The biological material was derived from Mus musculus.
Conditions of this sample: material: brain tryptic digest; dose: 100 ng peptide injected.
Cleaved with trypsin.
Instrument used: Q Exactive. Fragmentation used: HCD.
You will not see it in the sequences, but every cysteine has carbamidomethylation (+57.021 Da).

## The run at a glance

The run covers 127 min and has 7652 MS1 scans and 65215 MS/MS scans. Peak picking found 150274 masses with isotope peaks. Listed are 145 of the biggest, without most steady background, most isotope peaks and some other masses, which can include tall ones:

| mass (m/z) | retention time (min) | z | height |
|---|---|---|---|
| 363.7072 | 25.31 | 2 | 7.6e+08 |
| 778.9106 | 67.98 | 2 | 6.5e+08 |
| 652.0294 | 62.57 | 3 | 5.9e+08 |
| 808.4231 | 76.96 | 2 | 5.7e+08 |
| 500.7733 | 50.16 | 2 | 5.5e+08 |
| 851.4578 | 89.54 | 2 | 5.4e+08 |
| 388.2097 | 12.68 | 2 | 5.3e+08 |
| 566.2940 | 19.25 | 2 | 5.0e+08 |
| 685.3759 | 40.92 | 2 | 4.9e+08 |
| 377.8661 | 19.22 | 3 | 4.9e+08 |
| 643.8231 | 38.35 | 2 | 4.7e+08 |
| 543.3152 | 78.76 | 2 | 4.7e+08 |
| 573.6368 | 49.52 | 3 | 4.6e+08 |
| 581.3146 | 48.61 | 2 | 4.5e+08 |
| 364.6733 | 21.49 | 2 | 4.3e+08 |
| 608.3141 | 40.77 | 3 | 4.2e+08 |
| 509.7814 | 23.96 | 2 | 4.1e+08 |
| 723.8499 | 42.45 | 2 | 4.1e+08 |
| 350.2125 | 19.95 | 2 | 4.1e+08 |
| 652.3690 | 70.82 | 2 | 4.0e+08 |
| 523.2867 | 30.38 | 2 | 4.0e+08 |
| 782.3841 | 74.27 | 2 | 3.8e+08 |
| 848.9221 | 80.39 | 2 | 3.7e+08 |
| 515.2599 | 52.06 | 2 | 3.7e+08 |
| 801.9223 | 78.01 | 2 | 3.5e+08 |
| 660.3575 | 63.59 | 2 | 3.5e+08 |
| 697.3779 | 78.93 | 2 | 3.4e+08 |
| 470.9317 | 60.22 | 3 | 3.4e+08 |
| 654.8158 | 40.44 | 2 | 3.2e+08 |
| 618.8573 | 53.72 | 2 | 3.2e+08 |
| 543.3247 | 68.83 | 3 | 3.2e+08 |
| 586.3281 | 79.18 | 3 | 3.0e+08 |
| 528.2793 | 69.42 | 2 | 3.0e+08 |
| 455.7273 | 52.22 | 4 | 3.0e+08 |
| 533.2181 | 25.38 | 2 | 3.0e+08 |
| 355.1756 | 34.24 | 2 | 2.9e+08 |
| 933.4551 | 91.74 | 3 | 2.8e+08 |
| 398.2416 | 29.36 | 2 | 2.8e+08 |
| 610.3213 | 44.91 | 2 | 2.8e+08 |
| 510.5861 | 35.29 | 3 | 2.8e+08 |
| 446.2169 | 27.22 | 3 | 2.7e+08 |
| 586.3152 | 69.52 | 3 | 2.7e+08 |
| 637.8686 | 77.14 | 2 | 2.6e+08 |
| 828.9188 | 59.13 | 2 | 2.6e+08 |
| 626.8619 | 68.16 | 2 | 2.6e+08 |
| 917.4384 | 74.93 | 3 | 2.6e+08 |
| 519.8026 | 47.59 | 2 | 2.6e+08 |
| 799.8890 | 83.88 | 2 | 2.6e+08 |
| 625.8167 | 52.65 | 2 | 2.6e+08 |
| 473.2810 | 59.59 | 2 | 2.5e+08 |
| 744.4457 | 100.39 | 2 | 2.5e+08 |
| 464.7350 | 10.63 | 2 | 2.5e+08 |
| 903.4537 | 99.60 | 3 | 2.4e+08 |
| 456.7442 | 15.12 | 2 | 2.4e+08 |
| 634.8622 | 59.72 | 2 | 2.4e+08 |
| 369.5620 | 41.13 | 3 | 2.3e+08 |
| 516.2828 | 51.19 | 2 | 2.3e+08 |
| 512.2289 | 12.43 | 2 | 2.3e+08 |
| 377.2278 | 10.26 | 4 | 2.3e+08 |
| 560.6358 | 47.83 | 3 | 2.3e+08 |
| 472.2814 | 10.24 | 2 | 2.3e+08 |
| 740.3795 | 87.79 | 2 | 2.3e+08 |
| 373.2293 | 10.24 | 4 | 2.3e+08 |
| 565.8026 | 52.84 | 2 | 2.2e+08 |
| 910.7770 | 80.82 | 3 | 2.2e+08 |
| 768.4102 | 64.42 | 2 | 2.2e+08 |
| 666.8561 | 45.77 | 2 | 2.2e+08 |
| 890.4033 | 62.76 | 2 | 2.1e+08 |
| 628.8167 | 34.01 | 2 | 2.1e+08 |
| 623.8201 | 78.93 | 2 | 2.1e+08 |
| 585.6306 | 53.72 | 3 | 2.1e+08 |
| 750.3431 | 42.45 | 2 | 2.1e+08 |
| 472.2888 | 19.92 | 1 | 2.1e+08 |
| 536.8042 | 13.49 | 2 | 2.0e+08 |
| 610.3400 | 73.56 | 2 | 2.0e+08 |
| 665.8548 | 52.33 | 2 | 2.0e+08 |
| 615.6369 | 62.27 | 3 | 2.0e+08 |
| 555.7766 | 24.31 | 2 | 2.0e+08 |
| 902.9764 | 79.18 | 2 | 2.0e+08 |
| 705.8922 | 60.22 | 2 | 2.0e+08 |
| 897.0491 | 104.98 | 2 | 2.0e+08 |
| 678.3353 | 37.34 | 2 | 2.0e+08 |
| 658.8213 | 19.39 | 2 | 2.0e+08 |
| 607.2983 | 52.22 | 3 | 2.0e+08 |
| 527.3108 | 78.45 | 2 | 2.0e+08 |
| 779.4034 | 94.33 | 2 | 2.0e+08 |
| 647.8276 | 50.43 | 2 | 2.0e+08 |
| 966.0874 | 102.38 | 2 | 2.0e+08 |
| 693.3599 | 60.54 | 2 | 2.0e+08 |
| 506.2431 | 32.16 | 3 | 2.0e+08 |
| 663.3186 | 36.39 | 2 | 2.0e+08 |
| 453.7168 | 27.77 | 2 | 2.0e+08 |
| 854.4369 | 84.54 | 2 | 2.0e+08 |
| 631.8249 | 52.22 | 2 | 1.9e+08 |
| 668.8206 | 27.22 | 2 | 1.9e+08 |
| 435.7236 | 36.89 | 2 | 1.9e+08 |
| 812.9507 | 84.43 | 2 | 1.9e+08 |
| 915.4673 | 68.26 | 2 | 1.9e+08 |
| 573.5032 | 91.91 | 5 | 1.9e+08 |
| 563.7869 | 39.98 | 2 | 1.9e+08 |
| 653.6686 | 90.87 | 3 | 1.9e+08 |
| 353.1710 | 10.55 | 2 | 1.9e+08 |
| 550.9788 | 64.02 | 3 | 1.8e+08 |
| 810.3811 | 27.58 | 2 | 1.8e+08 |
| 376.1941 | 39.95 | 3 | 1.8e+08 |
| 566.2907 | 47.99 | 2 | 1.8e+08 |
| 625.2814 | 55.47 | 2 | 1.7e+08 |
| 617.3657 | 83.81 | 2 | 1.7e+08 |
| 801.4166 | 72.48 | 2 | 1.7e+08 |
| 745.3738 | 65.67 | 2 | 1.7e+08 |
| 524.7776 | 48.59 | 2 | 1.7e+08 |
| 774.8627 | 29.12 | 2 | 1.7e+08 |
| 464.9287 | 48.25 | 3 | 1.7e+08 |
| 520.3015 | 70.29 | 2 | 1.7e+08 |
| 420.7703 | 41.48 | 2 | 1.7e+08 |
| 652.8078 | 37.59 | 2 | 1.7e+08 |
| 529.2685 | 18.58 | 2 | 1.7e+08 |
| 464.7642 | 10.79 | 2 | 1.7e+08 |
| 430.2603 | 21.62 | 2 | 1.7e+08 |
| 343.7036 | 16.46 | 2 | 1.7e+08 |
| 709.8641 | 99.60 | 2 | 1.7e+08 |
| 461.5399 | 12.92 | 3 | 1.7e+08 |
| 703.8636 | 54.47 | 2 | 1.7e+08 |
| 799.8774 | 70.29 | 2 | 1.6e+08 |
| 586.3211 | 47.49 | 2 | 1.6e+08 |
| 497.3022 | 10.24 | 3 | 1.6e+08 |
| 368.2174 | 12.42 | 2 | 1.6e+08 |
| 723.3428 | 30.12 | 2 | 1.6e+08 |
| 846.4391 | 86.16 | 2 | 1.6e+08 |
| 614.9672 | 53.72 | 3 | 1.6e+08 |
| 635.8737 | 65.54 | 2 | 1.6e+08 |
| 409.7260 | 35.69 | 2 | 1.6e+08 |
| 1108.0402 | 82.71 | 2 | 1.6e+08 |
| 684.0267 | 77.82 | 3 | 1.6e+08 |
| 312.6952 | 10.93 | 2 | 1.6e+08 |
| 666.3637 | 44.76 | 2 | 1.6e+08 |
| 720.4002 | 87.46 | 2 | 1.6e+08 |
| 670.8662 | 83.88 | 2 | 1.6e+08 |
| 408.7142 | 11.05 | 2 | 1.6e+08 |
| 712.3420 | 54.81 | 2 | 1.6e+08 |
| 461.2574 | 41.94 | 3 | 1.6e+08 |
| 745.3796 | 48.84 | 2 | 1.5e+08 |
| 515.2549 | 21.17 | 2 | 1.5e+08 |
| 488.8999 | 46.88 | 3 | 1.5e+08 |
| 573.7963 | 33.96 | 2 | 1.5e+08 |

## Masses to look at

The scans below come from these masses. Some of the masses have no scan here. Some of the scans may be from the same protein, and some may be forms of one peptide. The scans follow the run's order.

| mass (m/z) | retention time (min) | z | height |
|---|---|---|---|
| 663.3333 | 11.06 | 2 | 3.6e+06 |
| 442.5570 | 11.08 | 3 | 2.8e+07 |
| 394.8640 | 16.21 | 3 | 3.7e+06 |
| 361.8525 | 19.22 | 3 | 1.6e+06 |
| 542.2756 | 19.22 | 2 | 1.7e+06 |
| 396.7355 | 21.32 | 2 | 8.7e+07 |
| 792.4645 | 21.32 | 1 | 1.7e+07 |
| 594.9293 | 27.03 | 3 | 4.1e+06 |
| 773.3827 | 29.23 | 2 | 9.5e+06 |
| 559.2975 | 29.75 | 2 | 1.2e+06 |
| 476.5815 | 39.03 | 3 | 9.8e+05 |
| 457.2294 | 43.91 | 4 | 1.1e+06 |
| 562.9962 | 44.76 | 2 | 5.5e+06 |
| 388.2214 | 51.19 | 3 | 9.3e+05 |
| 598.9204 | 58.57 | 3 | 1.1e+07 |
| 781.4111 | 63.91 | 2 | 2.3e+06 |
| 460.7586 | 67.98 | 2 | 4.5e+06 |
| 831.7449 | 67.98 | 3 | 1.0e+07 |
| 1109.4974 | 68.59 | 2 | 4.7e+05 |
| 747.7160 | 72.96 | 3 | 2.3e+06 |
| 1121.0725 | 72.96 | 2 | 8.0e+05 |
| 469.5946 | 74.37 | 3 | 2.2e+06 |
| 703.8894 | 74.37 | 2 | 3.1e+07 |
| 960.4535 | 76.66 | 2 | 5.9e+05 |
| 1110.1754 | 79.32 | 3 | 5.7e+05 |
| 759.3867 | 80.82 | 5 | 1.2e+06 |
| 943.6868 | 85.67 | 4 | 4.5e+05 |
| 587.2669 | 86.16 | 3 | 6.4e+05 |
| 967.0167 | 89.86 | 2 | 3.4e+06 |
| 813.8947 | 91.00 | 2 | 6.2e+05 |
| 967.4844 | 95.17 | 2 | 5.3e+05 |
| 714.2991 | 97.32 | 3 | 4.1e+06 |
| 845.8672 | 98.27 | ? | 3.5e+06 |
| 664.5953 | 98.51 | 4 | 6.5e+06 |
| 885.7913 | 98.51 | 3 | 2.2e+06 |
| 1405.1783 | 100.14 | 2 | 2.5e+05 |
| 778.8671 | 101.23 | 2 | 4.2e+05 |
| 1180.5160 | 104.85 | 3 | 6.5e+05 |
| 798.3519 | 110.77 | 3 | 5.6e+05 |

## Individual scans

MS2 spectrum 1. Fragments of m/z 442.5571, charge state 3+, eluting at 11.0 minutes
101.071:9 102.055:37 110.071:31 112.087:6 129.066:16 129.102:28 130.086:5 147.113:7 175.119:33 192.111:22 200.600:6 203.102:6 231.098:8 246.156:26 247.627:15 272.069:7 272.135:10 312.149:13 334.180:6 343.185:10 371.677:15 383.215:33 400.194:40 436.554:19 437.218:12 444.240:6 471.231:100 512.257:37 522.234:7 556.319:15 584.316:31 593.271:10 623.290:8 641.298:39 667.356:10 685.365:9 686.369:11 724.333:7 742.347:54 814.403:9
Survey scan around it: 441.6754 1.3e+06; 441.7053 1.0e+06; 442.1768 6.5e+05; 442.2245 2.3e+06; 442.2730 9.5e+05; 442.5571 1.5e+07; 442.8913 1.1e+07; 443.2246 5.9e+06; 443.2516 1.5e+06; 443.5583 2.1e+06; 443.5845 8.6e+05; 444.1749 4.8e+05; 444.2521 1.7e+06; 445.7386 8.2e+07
Top hit: RDQALTEEHAR
Conf.: 99%
Marked peaks: b4 (471.231), y6 (742.347), b3 (400.194), y5 (641.298), immonium E (102.055), y4 (512.257), y1 (175.119), y3 (383.215), immonium H (110.071), b5 (584.316), y2 (246.156), y3++ (192.111), parent-H2O+++ (436.554), a5 (556.319), y6++ (371.677), y4-H2O++ (247.627), y5-H2O++ (312.149), b2 (272.135), b6-H2O (667.356), b6++ (343.185), b7 (814.403), b6 (685.365), immonium Q (101.071), y5-H2O (623.290), internal TE (231.098), y6-H2O (724.333), b3++ (200.600), immonium R-NH3 (112.087), internal TE-CO (203.102), b6-H2O++ (334.180)

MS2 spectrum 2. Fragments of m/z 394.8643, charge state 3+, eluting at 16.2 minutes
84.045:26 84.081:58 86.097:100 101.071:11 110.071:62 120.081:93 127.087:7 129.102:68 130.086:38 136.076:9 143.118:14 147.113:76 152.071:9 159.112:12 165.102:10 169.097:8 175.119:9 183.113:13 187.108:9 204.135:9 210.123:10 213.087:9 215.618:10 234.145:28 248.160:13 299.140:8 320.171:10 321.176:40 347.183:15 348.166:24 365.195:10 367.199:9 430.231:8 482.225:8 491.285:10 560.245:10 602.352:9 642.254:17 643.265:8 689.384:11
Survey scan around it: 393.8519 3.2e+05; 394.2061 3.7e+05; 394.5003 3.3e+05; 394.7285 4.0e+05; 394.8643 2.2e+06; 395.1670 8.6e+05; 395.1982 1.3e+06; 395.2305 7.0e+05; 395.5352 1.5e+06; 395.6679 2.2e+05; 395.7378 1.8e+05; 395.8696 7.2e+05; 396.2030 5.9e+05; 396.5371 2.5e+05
Top hit: no peptide assigned

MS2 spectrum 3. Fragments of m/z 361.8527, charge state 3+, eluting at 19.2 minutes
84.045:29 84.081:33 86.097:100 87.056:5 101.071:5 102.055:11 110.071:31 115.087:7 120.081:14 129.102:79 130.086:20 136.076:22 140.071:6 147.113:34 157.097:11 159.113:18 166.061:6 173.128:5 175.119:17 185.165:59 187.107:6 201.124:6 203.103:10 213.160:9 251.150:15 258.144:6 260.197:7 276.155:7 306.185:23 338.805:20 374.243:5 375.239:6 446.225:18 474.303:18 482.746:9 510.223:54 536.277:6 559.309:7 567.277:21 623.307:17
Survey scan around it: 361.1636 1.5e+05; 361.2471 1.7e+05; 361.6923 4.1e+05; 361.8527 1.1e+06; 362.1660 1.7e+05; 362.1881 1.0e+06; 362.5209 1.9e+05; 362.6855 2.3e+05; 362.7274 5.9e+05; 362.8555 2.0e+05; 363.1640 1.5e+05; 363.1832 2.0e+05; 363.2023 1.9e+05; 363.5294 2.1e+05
Top hit: TENDHINLK
Conf.: 90%
Marked peaks: immonium L/I (86.097), y1-H2O (129.102), y1 (147.113), immonium K-NH3 (84.081), immonium H (110.071), immonium E-H2O (84.045), y1-NH3 (130.086), immonium E (102.055), a2 (203.103), y8-H2O++ (482.746), y2 (260.197), immonium N (87.056), y3 (374.243)

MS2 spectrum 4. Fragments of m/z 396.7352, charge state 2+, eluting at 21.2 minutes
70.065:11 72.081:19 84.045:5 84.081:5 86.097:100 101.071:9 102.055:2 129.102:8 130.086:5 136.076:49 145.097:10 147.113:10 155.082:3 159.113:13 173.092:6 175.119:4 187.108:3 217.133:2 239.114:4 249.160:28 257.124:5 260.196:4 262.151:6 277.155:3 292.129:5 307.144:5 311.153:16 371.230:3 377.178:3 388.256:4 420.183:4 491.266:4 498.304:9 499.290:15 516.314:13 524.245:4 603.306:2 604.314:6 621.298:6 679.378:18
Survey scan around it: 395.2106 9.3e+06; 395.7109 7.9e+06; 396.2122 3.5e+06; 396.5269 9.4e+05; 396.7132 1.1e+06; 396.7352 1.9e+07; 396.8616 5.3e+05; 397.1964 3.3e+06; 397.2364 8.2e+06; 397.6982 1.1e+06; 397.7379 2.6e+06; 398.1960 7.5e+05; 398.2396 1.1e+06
Top hit: LYGAQIK
Conf.: 99%
Marked peaks: immonium L/I (86.097), immonium Y (136.076), a2 (249.160), y6 (679.378), y5-NH3 (499.290), y5 (516.314), y1 (147.113), immonium Q (101.071), y1-H2O (129.102), internal YGA (292.129), immonium K-NH3 (84.081), immonium Q-NH3 (84.045), y1-NH3 (130.086), internal GAQ (257.124), y2 (260.196), y3 (388.256), b2 (277.155), y3-NH3 (371.230)

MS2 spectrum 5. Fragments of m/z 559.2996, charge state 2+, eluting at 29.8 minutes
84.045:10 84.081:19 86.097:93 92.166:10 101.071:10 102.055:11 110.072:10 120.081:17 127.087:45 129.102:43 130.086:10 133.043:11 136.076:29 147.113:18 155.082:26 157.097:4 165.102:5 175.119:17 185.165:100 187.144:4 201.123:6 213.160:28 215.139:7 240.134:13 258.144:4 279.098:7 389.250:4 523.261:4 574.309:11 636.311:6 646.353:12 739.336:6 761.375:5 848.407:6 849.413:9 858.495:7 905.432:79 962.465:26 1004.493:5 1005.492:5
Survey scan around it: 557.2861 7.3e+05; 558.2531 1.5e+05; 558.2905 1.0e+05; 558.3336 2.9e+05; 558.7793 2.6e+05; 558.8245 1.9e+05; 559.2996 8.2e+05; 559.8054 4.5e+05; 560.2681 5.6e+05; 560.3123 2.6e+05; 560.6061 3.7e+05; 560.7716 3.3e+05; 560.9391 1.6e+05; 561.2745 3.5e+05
Top hit: LVGSDQETLR
Conf.: 99%
Marked peaks: a2 (185.165), immonium L/I (86.097), y8 (905.432), internal VG-CO (129.102), b2 (213.160), y1 (175.119), y5 (646.353), immonium E (102.055), immonium E-H2O (84.045), immonium Q (101.071), internal TL (215.139), y7 (848.407), y6 (761.375), y9 isotope (1005.492), y9 (1004.493), internal VG (157.097), y3 (389.250), internal TL-CO (187.144)

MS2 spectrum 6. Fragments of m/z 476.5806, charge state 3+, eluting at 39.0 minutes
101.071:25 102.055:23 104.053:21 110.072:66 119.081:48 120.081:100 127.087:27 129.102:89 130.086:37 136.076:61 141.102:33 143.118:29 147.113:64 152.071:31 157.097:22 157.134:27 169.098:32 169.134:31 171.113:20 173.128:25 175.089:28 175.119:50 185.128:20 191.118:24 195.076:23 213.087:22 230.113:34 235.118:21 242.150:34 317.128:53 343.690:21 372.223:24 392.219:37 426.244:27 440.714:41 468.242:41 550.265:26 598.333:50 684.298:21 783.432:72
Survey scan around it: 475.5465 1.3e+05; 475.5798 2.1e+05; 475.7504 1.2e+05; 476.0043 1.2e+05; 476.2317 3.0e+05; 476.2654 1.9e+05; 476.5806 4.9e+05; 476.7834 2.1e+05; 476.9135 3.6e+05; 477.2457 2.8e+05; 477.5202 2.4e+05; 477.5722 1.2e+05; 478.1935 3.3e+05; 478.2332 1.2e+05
Top hit: TQCGVVPHQVFR
Conf.: 90%
Marked peaks: immonium F (120.081), y6 (783.432), immonium H (110.072), internal CGV (317.128), y1 (175.119), y6++ (392.219), b2 (230.113), immonium Q (101.071), b2-NH3 (213.087), y5++ (343.690)

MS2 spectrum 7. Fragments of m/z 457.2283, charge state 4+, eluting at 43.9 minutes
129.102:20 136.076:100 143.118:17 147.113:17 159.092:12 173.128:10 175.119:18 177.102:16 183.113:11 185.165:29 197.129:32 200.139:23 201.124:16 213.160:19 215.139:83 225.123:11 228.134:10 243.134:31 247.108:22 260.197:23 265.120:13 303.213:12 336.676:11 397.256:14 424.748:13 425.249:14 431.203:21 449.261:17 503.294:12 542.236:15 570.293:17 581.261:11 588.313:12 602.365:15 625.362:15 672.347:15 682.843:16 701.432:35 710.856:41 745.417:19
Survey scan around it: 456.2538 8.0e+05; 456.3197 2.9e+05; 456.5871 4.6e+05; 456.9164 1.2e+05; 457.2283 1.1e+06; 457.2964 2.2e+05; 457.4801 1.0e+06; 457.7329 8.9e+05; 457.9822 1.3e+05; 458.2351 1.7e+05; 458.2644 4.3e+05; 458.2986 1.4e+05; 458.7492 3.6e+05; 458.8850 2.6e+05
Top hit: LEYGGMGHEVQVEHIK
Conf.: 90%
Marked peaks: immonium Y (136.076), a2 (215.139), y13++ (710.856), b2 (243.134), internal VQ-CO (200.139), y2 (260.197), y1-H2O (129.102), y1 (147.113), y5 (625.362), y3 (397.256), y10++ (588.313), b2-H2O (225.123), internal VQ (228.134)

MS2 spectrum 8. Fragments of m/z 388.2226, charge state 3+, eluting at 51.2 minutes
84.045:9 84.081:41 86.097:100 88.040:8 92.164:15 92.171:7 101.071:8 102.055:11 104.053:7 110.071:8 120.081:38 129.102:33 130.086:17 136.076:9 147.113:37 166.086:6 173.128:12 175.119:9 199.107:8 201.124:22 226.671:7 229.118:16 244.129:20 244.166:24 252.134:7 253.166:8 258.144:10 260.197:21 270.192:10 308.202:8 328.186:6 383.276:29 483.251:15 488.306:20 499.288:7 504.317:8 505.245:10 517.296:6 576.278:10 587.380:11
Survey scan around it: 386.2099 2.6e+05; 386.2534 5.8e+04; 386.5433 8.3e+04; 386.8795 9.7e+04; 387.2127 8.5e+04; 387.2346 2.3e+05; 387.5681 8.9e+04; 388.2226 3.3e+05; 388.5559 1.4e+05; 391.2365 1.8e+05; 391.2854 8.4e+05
Top hit: NKDFAVDIIK
Conf.: 99%
Marked peaks: immonium L/I (86.097), immonium K-NH3 (84.081), immonium F (120.081), y1 (147.113), y1-H2O (129.102), internal DI-CO (201.124), y2 (260.197), internal KD (244.129), y4 (488.306), y1-NH3 (130.086), internal DI (229.118), y5 (587.380), b5 (576.278), b4 (505.245), immonium D (88.040), internal VDI (328.186)

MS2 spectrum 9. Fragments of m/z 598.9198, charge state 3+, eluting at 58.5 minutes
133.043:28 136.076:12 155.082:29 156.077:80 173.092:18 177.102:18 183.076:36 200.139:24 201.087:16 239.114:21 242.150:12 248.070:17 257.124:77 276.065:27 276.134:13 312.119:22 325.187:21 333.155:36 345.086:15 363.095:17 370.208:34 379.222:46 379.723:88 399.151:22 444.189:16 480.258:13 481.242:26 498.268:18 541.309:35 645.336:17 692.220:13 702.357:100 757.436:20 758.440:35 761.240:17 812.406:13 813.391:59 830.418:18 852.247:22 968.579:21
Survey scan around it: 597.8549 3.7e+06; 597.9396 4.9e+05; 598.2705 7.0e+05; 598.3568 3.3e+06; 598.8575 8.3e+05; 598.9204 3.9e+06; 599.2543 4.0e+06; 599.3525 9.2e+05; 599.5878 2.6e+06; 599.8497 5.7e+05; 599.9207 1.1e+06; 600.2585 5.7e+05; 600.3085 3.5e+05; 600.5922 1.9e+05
Top hit: EAESCDCLQGFQLTH
Conf.: 99%
Marked peaks: y6 (702.357), y1 (156.077), y2 (257.124), y7-NH3 (813.391), internal QGF (333.155), b2-H2O (183.076), y3 (370.208), immonium C(cam) (133.043), internal CD (276.065), y4-NH3 (481.242), b3-H2O (312.119), b7 (852.247), b4-H2O (399.151), y2-H2O (239.114), y7 (830.418), y4 (498.268), a2 (173.092), internal SCD (363.095), internal SC (248.070), y5 (645.336), b2 (201.087), internal SCD-H2O (345.086), b6 (692.220), y4-H2O (480.258), y7-H2O (812.406), internal FQ (276.134), internal LQ (242.150)

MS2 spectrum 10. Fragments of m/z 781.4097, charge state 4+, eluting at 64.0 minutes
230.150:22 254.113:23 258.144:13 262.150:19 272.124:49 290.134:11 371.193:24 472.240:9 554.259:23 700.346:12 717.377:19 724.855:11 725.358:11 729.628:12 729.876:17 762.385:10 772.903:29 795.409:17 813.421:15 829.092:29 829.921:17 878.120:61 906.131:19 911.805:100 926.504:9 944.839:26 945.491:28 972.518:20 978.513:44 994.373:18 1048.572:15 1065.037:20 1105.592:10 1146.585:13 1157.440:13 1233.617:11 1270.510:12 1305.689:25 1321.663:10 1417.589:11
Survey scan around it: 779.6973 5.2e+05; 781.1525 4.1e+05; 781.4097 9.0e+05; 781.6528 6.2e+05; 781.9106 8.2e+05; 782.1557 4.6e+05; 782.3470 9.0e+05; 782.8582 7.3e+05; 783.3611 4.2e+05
Top hit: STTVTFTVRPGTSQPITLQSRPPDYESR isolated at M+1
Conf.: 90%
Marked peaks: y24+++ (911.805), y23+++ (878.120), b3-H2O (272.124), y26+++ (978.513), y22+++ (829.092), y13-NH3++ (772.903), y25+++ (944.839), b4-H2O (371.193), y4 (554.259), y19++ (1065.037), y2 (262.150), y14++ (829.921), y21+++ (795.409), b3 (290.134), y12++ isotope (725.358), y12++ (724.855), y20+++ (762.385), b5-H2O (472.240)

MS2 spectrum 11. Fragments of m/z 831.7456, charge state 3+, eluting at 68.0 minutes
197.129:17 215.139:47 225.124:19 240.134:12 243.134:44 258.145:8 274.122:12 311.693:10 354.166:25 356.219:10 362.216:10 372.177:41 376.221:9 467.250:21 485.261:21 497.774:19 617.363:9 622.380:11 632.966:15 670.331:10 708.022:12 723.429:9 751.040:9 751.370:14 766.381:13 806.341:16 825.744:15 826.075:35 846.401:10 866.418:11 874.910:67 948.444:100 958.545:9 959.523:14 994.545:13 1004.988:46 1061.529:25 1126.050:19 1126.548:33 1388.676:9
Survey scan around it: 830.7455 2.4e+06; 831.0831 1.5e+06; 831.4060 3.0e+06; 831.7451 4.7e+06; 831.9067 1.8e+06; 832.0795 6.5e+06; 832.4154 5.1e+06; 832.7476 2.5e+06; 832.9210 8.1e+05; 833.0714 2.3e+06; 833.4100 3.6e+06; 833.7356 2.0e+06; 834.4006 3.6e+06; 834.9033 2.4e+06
Top hit: ELELLFGCHVEGDAAETPPRPR
Conf.: 90%
Marked peaks: y17++ (948.444), y16++ (874.910), a2 (215.139), y18++ (1004.988), b2 (243.134), b3 (372.177), parent-NH3+++ (826.075), y20++ isotope (1126.548), y19++ (1061.529), b3-H2O (354.166), b4-H2O (467.250), b4 (485.261), b2-H2O (225.124), y9++ (497.774), y20++ (1126.050), parent-H2O+++ (825.744), y20+++ isotope (751.370), y14++ (766.381), y9 (994.545), y19+++ (708.022), y5 (622.380), y15++ (846.401), internal LEL (356.219), y5++ (311.693), y6++ (362.216), y20+++ (751.040), y6 (723.429)

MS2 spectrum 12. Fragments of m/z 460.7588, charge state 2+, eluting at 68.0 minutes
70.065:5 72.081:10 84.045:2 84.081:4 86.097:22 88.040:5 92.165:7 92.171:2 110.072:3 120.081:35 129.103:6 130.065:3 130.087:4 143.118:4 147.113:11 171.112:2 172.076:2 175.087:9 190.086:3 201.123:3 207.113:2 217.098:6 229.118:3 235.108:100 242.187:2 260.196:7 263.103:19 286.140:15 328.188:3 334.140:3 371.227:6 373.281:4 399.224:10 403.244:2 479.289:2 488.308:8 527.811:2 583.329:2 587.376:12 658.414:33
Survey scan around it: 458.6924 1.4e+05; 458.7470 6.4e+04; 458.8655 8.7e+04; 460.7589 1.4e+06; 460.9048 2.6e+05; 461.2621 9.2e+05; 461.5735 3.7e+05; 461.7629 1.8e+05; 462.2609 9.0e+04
Compared with scan 8, this peptide measures about 242.14 Da lighter. The peaks in common include that scan's y1, y2, y4 and y5. Shifted by that mass: scan 8's b4 to 263.103 (b2 here), b5 to 334.140 (b3 here).
Top hit: DFAVDIIK
Conf.: 99%
Marked peaks: a2 (235.108), immonium F (120.081), y6 (658.414), immonium L/I (86.097), b2 (263.103), internal AVD (286.140), y5 (587.376), y1 (147.113), internal AVDI (399.224), immonium V (72.081), y4 (488.308), y2 (260.196), y1-H2O (129.103), a1 (88.040), y1-NH3 (130.087), y3 (373.281), internal AV-CO (143.118), immonium K-NH3 (84.081), internal VDI (328.188), internal DI-CO (201.123), b3 (334.140), internal DI (229.118), internal AV (171.112), y7++ (403.244), y2-H2O (242.187)

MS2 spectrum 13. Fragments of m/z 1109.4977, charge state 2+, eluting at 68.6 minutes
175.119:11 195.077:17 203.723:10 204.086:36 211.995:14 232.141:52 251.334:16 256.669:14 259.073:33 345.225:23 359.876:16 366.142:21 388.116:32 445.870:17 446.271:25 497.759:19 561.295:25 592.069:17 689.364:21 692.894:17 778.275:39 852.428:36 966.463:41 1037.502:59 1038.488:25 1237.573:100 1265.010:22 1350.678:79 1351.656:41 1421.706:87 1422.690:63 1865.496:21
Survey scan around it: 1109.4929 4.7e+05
Top hit: EM[Oxidation]EENFALEAANYQDTIGR isolated at M+1
Conf.: 90%
Marked peaks: y11 (1237.573), y13 (1421.706), y12 (1350.678), y9 (1037.502), y2 (232.141), y8 (966.463), b6-H2O (778.275), y7 (852.428), b2-H2O (259.073), b3-H2O (388.116), y4 (446.271), y5 (561.295), y3 (345.225), y6 (689.364), y1 (175.119)

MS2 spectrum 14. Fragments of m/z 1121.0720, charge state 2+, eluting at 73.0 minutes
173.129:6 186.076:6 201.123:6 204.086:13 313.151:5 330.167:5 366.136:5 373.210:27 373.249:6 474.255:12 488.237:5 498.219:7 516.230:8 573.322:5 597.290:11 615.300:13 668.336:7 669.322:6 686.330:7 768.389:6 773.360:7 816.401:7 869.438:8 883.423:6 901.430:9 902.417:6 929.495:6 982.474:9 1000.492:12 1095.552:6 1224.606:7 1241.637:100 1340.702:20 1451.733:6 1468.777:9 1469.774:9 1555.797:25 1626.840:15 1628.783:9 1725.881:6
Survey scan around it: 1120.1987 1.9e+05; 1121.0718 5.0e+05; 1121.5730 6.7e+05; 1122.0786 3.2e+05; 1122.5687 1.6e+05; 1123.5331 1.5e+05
Top hit: SLEGEVASQVPNTLNEVTPEK
Conf.: 99%
Marked peaks: y11 (1241.637), y3 (373.210), y14 (1555.797), y12 (1340.702), y15 (1626.840), b6 (615.300), b10 (1000.492), y4 (474.255), b6-H2O (597.290), b10-H2O (982.474), y13 isotope (1469.774), b9 (901.430), y13 (1468.777), b5 (516.230), y11-NH3 (1224.606), b7 (686.330), b7-H2O (668.336), y7 (816.401), b8 (773.360), b5-H2O (498.219), b9-H2O (883.423), y13-NH3 (1451.733), a2 (173.129), b2 (201.123), y16 (1725.881), y8 (929.495), internal PNTLNE (669.322), internal PNT (313.151), y5 (573.322), a5 (488.237), b3 (330.167)

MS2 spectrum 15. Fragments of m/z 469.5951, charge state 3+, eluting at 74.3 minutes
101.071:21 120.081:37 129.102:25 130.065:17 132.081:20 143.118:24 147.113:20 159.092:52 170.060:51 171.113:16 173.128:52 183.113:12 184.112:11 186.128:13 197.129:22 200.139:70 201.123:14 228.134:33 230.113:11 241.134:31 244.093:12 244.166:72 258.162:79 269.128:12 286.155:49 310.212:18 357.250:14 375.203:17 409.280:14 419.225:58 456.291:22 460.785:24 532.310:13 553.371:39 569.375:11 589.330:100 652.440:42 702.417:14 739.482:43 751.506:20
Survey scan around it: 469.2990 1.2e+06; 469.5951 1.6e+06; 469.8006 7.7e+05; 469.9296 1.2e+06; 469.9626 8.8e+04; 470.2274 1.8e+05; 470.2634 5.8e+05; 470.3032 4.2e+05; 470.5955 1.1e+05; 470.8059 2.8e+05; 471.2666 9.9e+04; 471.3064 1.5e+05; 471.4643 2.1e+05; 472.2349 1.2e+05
Top hit: NLFTQTLGLGSQK
Conf.: 99%
Marked peaks: y6 (589.330), a2 (200.139), y4 (419.225), immonium F (120.081), b2 (228.134), y1-H2O (129.102), immonium Q (101.071), y1 (147.113), b3 (375.203), y7 (702.417), y5 (532.310)
Likely also present: WVVPVLPK (2+), giving y2 (244.166), b2 (286.155), y3 (357.250), y5 (553.371), y6 (652.440), y7 (751.506)

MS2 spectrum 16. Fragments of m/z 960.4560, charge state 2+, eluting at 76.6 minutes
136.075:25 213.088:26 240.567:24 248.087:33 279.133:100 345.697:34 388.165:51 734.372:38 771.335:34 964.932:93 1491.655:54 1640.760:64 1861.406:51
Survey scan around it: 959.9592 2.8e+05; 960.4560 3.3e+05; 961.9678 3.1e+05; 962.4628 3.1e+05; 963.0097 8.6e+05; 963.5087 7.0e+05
Top hit: no confident match

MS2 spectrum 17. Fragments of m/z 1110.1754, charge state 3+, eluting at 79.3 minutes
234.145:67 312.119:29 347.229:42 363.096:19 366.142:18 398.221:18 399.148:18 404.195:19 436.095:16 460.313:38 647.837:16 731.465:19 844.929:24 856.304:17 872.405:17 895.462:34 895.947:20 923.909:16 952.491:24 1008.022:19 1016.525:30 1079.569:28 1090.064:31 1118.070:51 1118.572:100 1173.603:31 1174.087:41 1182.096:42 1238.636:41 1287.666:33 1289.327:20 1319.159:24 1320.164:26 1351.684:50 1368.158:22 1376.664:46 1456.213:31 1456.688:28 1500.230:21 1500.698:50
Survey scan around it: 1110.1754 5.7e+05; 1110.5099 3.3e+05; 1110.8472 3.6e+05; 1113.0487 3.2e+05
Top hit: EAESCDCLQGFQ[Deamidated]LTHSLGGGTGSGM[Oxidation]GTLLISK
Conf.: 70%
Next best: another sequence or form - 30%
Marked peaks: y23++ (1118.572), y2 (234.145), y15 (1351.684), y27++ (1376.664), y3 (347.229), y24-NH3++ (1174.087), y4 (460.313), y19++ (895.462), y22++ (1090.064), y24-H2O++ (1173.603), y21++ (1016.525), b3-H2O (312.119), y11 (1079.569), y28++ (1456.688), y18++ (844.929), y26++ (1319.159), y27-NH3++ (1368.158), y7 (731.465), y21-NH3++ (1008.022), internal SCD (363.096), b4-H2O (399.148), y14++ (647.837), internal CDC (436.095)

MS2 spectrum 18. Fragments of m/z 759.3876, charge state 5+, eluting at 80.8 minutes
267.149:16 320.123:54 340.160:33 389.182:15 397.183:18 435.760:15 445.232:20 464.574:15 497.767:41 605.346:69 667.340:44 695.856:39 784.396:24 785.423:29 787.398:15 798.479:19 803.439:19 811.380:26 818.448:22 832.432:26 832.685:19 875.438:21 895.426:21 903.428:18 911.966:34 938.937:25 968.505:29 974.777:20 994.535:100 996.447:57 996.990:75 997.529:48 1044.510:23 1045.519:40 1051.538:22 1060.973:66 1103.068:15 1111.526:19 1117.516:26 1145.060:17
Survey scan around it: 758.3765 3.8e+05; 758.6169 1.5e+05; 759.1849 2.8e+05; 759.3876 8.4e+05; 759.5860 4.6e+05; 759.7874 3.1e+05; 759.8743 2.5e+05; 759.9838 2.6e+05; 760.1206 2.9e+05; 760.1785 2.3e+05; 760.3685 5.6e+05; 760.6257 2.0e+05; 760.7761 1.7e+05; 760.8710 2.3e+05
Top hit: GDFFPPERPQQLPHGLGGIGMGLGPGGQPIDANHLSK isolated at M+1
Conf.: 50%
Next best: another sequence or form - 50%
Marked peaks: y9 (994.535), b3 (320.123), y13++ (667.340), y9++ (497.767), y14++ (695.856), internal PGGQ (340.160), y7 (784.396), y13+++ (445.232), b22++ (1145.060)

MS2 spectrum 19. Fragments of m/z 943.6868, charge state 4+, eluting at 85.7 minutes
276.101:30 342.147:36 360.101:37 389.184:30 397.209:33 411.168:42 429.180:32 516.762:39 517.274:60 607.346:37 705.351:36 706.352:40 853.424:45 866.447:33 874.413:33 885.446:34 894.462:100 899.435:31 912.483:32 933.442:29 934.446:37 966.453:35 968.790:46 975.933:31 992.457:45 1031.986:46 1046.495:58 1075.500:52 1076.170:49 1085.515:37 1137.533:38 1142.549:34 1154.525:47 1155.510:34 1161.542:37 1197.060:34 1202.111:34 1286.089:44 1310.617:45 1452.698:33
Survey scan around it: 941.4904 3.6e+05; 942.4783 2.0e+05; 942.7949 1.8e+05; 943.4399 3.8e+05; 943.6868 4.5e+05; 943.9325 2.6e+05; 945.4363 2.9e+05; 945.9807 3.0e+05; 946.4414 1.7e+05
Top hit: unidentified

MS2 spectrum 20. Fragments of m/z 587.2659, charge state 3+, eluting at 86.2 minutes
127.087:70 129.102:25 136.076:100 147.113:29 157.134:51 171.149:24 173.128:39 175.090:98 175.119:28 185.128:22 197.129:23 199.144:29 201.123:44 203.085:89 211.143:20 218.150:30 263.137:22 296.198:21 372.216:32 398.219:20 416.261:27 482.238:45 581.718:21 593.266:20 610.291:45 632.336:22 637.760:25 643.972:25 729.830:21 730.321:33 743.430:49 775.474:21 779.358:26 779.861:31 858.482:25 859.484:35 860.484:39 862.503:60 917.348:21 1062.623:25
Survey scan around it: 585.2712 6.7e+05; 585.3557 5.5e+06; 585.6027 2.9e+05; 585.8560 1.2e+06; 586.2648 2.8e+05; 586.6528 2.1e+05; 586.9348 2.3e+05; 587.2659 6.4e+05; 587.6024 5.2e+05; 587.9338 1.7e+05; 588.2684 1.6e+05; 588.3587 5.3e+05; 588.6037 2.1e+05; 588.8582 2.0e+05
Top hit: AMVALIDVFHQYSGR and an iron(III) ion in place of three protons (+52.911 Da), position not fixed by the fragments
Conf.: 40%
Next best: another sequence or form - 60%
Marked peaks: immonium Y (136.076), a2 (175.090), b2 (203.085), y5 (610.291), y4 (482.238), y6-NH3 (730.321), y13++ isotope (779.861), y1 (175.119), y13++ (779.358), y10++ (637.760), y12++ (729.830), y5-NH3 (593.266)

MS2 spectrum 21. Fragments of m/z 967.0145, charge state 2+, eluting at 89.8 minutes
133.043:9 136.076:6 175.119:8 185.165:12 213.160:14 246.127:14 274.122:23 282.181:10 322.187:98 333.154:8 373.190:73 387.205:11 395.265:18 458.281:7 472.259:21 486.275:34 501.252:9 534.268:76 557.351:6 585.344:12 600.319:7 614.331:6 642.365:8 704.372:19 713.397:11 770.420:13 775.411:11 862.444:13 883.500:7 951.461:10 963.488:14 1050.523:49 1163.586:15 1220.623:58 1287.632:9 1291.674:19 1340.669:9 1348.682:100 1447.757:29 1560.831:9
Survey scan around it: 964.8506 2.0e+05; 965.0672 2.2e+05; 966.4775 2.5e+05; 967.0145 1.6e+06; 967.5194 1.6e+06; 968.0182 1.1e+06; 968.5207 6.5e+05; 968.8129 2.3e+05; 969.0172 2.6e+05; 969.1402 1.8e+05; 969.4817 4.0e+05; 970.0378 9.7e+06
Top hit: VICLVGAGISTSAGIPDFR
Conf.: 99%
Marked peaks: y14 (1348.682), y2 (322.187), y4 (534.268), b3 (373.190), y12 (1220.623), y10 (1050.523), b4 (486.275), y15 (1447.757), internal IC (274.122), y13 (1291.674), y6 (704.372), y9 (963.488), internal IC-CO (246.127), b2 (213.160), b8 (770.420), y8 (862.444), b5 (585.344), a2 (185.165), b7 (713.397), y7 (775.411), internal ICL (387.205), immonium C(cam) (133.043), y16 (1560.831), y1 (175.119), b6 (642.365), a4 (458.281), b9 (883.500), a5 (557.351)

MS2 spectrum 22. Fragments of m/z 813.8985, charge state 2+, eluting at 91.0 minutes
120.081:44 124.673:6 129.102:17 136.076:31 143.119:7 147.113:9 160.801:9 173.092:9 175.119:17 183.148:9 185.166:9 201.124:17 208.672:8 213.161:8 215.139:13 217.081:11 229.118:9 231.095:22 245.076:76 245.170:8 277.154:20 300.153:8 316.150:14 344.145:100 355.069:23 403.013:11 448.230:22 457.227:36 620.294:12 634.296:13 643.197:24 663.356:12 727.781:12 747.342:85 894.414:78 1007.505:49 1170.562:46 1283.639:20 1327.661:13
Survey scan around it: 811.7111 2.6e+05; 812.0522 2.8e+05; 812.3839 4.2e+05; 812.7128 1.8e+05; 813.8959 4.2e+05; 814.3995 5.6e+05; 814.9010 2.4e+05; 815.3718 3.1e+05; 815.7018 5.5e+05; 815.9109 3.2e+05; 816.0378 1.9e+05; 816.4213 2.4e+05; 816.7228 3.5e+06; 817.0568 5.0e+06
Top hit: DEVLYLFPSDLCR
Conf.: 99%
Marked peaks: b3 (344.145), y6 (747.342), y7 (894.414), b2 (245.076), y8 (1007.505), y9 (1170.562), immonium F (120.081), b4 (457.227), immonium Y (136.076), y3 (448.230), internal LY (277.154), y10 (1283.639), y1 (175.119), internal EV-CO (201.124), a3 (316.150), b5 (620.294), a2 (217.081), internal VL-CO (185.166), internal EV (229.118), internal VL (213.161)

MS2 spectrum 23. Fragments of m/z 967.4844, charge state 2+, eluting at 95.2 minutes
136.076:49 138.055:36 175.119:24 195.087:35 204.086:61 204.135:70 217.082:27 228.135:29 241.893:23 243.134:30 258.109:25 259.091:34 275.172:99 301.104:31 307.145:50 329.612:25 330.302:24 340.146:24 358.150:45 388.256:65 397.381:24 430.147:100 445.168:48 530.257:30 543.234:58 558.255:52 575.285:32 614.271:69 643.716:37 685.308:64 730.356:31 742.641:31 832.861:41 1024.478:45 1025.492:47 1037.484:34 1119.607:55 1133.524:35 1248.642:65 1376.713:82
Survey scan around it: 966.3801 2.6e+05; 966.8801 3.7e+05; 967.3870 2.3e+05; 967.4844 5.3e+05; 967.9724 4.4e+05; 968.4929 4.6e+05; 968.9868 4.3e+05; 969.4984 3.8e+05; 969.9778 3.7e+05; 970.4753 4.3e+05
Top hit: SENNLQEDLFDQILAGK
Conf.: 99%
Marked peaks: y3 (275.172), y12 (1376.713), y2 (204.135), y4 (388.256), y11 (1248.642), y10 (1119.607), b5 (558.255), b4 (445.168), a5 (530.257), b2 (217.082)

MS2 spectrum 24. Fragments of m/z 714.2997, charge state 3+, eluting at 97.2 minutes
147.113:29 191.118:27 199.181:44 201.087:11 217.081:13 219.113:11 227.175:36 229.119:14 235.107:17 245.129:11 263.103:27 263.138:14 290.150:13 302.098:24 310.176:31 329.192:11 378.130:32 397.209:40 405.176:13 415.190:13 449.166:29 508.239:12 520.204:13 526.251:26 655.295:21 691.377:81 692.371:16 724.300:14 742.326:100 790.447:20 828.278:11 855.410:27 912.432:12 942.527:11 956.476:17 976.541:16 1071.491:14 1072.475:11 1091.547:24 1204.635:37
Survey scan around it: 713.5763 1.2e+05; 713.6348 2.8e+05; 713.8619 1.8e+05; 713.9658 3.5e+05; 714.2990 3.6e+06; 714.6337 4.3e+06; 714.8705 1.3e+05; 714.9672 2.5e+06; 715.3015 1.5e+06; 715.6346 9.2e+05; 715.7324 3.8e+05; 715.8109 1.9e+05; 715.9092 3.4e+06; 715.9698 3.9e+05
Top hit: AAFDDAIAELDTLSEESYK, carrying an iron(III) ion in place of three protons (+52.911 Da) at an undetermined site
Conf.: 90%
Marked peaks: y6 (742.326), y3 (397.209), y2 (310.176), y1 (147.113), y7 (855.410), y4 (526.251), y5 (655.295), y9 (1071.491), b4 (405.176), b3 (290.150), y4-H2O (508.239), b8 (828.278)

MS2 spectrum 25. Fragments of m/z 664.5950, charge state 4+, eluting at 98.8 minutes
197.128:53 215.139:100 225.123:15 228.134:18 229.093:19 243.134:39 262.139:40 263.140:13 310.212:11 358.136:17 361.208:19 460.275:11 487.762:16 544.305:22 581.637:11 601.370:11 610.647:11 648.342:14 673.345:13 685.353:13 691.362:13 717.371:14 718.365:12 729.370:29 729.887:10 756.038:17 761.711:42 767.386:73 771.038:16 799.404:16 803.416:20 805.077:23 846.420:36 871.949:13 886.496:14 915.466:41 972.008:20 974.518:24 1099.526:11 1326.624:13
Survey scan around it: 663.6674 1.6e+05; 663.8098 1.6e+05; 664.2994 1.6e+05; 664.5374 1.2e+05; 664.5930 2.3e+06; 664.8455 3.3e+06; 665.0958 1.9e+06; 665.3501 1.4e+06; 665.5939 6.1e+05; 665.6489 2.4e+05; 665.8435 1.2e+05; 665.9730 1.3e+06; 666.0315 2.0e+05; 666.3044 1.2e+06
Top hit: ELINNELSHFLEEIKEQEVVDK
Conf.: 99%
Marked peaks: a2 (215.139), y19+++ (767.386), y15++ (915.466), y2 (262.139), b2 (243.134), y7 (846.420), y18+++ (729.370), y8 (974.518), y20+++ (805.077), y9++ (544.305), y16++ (972.008), y13++ (803.416), y3 (361.208), internal NN (229.093), internal IN (228.134), internal NNE (358.136), y8++ (487.762), b2-H2O (225.123), y6 (717.371), y16+++ (648.342), y14++ (871.949), y17+++ (691.362), y11++ (673.345), y14+++ (581.637), y4 (460.275), y15+++ (610.647), y12++ (729.887)

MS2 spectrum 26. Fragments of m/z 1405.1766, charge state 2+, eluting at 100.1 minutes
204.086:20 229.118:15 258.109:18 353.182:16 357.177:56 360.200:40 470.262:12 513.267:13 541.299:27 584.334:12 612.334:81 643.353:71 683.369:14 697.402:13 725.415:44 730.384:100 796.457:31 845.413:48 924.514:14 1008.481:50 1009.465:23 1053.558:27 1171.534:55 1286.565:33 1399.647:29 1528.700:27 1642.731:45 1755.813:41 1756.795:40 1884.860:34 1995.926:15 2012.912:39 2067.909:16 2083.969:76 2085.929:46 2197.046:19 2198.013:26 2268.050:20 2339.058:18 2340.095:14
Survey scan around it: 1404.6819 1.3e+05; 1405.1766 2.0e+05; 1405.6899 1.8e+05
Top hit: VEQIAAIAQELNELDYYDSPSVNAR isolated at M+1
Conf.: 40%
Next best: another sequence or form - 60%
Marked peaks: y7 (730.384), b6 (612.334), y18 (2083.969), y6 (643.353), b3 (357.177), y10 (1171.534), y9 (1008.481), y8 (845.413), y14 (1642.731), b7 (725.415), y15 (1755.813), y3 (360.200), y17 (2012.912), y16 (1884.860), y11 (1286.565), b8 (796.457), y12 (1399.647), b5 (541.299), y13 (1528.700), b10 (1053.558), y19 (2197.046), internal EQ (258.109), b2 (229.118), b9 (924.514), b4 (470.262)

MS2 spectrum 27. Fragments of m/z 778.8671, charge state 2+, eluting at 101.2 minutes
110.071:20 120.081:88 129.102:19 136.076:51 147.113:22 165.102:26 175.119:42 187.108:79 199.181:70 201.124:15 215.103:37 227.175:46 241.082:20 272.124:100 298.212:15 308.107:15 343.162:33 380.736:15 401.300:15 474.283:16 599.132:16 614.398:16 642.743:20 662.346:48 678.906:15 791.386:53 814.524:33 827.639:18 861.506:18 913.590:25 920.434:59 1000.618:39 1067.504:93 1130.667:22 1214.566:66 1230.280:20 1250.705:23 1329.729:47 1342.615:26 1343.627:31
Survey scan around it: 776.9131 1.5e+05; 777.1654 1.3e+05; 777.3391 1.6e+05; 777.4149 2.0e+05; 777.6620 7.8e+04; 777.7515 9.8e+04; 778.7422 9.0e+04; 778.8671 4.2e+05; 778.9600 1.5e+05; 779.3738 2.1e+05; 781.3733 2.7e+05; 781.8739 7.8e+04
Top hit: DVGAFFEEGMWLR
Conf.: 99%
Marked peaks: b3 (272.124), y8 (1067.504), immonium F (120.081), a2 (187.108), y9 (1214.566), y7 (920.434), y6 (791.386), y5 (662.346), y1 (175.119), b2 (215.103), b4 (343.162), y11 isotope (1343.627), y11 (1342.615), y3 (474.283)
Likely also present: LIAEESVSLLAAALR (2+), giving b2 (227.175), b3 (298.212), y6 (614.398), y9 (913.590), y10 (1000.618)

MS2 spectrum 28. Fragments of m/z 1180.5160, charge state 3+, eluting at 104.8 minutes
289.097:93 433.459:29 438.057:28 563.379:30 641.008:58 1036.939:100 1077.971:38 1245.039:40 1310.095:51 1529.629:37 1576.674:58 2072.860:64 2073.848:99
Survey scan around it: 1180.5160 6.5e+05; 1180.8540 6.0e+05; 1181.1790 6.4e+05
Top hit: GCAVDMDTALATFIPHDN[Deamidated]GPAAIEECCNWFR
Conf.: 20%
Next best: GCAVDMDTALATFIPHDNGPAAIEECCNWFR isolated at M+1 - 10%; GCAVDMDTALATFIPHDNGPAAIEECCN[Deamidated]WFR - 5%; another sequence or form - 65%
Marked peaks (best match): y17 (2073.848), b3 (289.097), y27++ (1576.674), y22++ (1310.095), y21-NH3++ (1245.039)

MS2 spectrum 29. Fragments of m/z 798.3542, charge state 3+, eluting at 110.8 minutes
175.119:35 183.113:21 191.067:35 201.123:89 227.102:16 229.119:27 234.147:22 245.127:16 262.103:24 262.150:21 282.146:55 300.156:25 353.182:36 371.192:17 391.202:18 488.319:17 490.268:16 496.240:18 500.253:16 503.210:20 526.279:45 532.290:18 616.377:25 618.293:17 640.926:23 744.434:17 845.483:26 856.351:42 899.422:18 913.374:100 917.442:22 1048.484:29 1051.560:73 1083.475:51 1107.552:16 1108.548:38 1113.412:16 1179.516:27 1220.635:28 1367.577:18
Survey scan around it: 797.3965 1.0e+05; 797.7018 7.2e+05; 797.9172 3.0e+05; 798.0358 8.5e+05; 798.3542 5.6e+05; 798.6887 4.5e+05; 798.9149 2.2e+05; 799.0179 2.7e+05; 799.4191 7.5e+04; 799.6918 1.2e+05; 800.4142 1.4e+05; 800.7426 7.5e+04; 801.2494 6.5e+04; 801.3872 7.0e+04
Top hit: TGQTDPFLGMMMGLGGGMDFDSK
Conf.: 90%
Marked peaks: y9 (913.374), y11 (1083.475), y8 (856.351), b10 (1048.484), b11 (1179.516), b9 (917.442), y2 (234.147), b5 (503.210), b13 (1367.577), b9-H2O (899.422), y4 (496.240)

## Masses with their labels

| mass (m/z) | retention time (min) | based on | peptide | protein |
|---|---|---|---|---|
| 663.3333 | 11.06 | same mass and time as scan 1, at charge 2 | RDQALTEEHAR | Actn1 |
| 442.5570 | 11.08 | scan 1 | RDQALTEEHAR | Actn1 |
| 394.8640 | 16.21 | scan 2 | unknown | - |
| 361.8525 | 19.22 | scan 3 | TENDHINLK | Sumo3 |
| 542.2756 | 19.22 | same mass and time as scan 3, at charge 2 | TENDHINLK | Sumo3 |
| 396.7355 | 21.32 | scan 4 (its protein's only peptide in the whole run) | LYGAQIK | Cibar2 (rests on one peptide) |
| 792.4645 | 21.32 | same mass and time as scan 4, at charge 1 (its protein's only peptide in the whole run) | LYGAQIK | Cibar2 (rests on one peptide) |
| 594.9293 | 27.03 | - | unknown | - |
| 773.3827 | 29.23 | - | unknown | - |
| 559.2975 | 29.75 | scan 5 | LVGSDQETLR | Slc25a25 |
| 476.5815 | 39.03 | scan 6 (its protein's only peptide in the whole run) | TQCGVVPHQVFR | Sh2d5 (rests on one peptide) |
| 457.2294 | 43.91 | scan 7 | LEYGGMGHEVQVEHIK | Cmbl |
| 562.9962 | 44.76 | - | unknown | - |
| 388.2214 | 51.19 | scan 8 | NKDFAVDIIK | Ppa1 |
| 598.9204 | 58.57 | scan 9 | EAESCDCLQGFQLTH | Tubb4b (or a close relative) |
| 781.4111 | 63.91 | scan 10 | STTVTFTVRPGTSQPITLQSRPPDYESR isolated at M+1 | Shank2 |
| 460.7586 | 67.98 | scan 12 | DFAVDIIK | Ppa1 |
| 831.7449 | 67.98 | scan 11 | ELELLFGCHVEGDAAETPPRPR | Map2k1 |
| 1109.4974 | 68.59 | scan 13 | EM[Oxidation]EENFALEAANYQDTIGR isolated at M+1 | Vim |
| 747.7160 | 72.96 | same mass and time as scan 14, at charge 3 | SLEGEVASQVPNTLNEVTPEK | Rtn3 |
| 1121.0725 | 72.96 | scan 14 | SLEGEVASQVPNTLNEVTPEK | Rtn3 |
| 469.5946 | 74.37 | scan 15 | NLFTQTLGLGSQK | Sirt2 |
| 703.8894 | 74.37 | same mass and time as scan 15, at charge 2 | NLFTQTLGLGSQK | Sirt2 |
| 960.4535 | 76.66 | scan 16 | unknown | - |
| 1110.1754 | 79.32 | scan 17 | EAESCDCLQGFQ[Deamidated]LTHSLGGGTGSGM[Oxidation]GTLLISK (uncertain) | Tubb4b (or a close relative), if the peptide is right |
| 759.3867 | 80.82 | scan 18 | GDFFPPERPQQLPHGLGGIGMGLGPGGQPIDANHLSK isolated at M+1 (only a guess) | Hnrnpm, if the peptide is right |
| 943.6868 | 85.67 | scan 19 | unknown | - |
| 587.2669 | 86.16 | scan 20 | AMVALIDVFHQYSGR with an iron(III) ion in place of three protons (+52.911 Da); the site is not settled (only a guess) | S100b, if the peptide is right |
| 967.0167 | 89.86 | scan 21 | VICLVGAGISTSAGIPDFR | Sirt2 |
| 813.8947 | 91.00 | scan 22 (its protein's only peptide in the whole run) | DEVLYLFPSDLCR | Scarb2 (rests on one peptide) |
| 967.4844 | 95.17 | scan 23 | SENNLQEDLFDQILAGK | Dclk2 |
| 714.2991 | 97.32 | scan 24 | AAFDDAIAELDTLSEESYK, carrying an iron(III) ion in place of three protons (+52.911 Da) at an undetermined site | Ywhae |
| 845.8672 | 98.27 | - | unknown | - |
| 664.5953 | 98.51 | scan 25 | ELINNELSHFLEEIKEQEVVDK | S100b |
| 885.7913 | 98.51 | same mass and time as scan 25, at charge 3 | ELINNELSHFLEEIKEQEVVDK | S100b |
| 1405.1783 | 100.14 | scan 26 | VEQIAAIAQELNELDYYDSPSVNAR isolated at M+1 (only a guess) | Actn1, if the peptide is right |
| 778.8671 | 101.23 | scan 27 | DVGAFFEEGMWLR | Cntnap2 |
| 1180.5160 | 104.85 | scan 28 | GCAVDMDTALATFIPHDN[Deamidated]GPAAIEECCNWFR (only a guess) | Agl, if the peptide is right |
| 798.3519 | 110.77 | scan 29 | TGQTDPFLGMMMGLGGGMDFDSK | Sirt2 |

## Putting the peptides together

- Scans 8 and 12: 2 peptides of Inorganic pyrophosphatase (Ppa1, Q9D819). These scans cover residues 212-221 of its 289 residues.
- Scans 15, 21 and 29: 3 peptides of NAD-dependent protein deacetylase sirtuin-2 (Sirt2, Q8VDQ8). These scans cover residues 43-55, 79-97 and 290-312 of its 389 residues.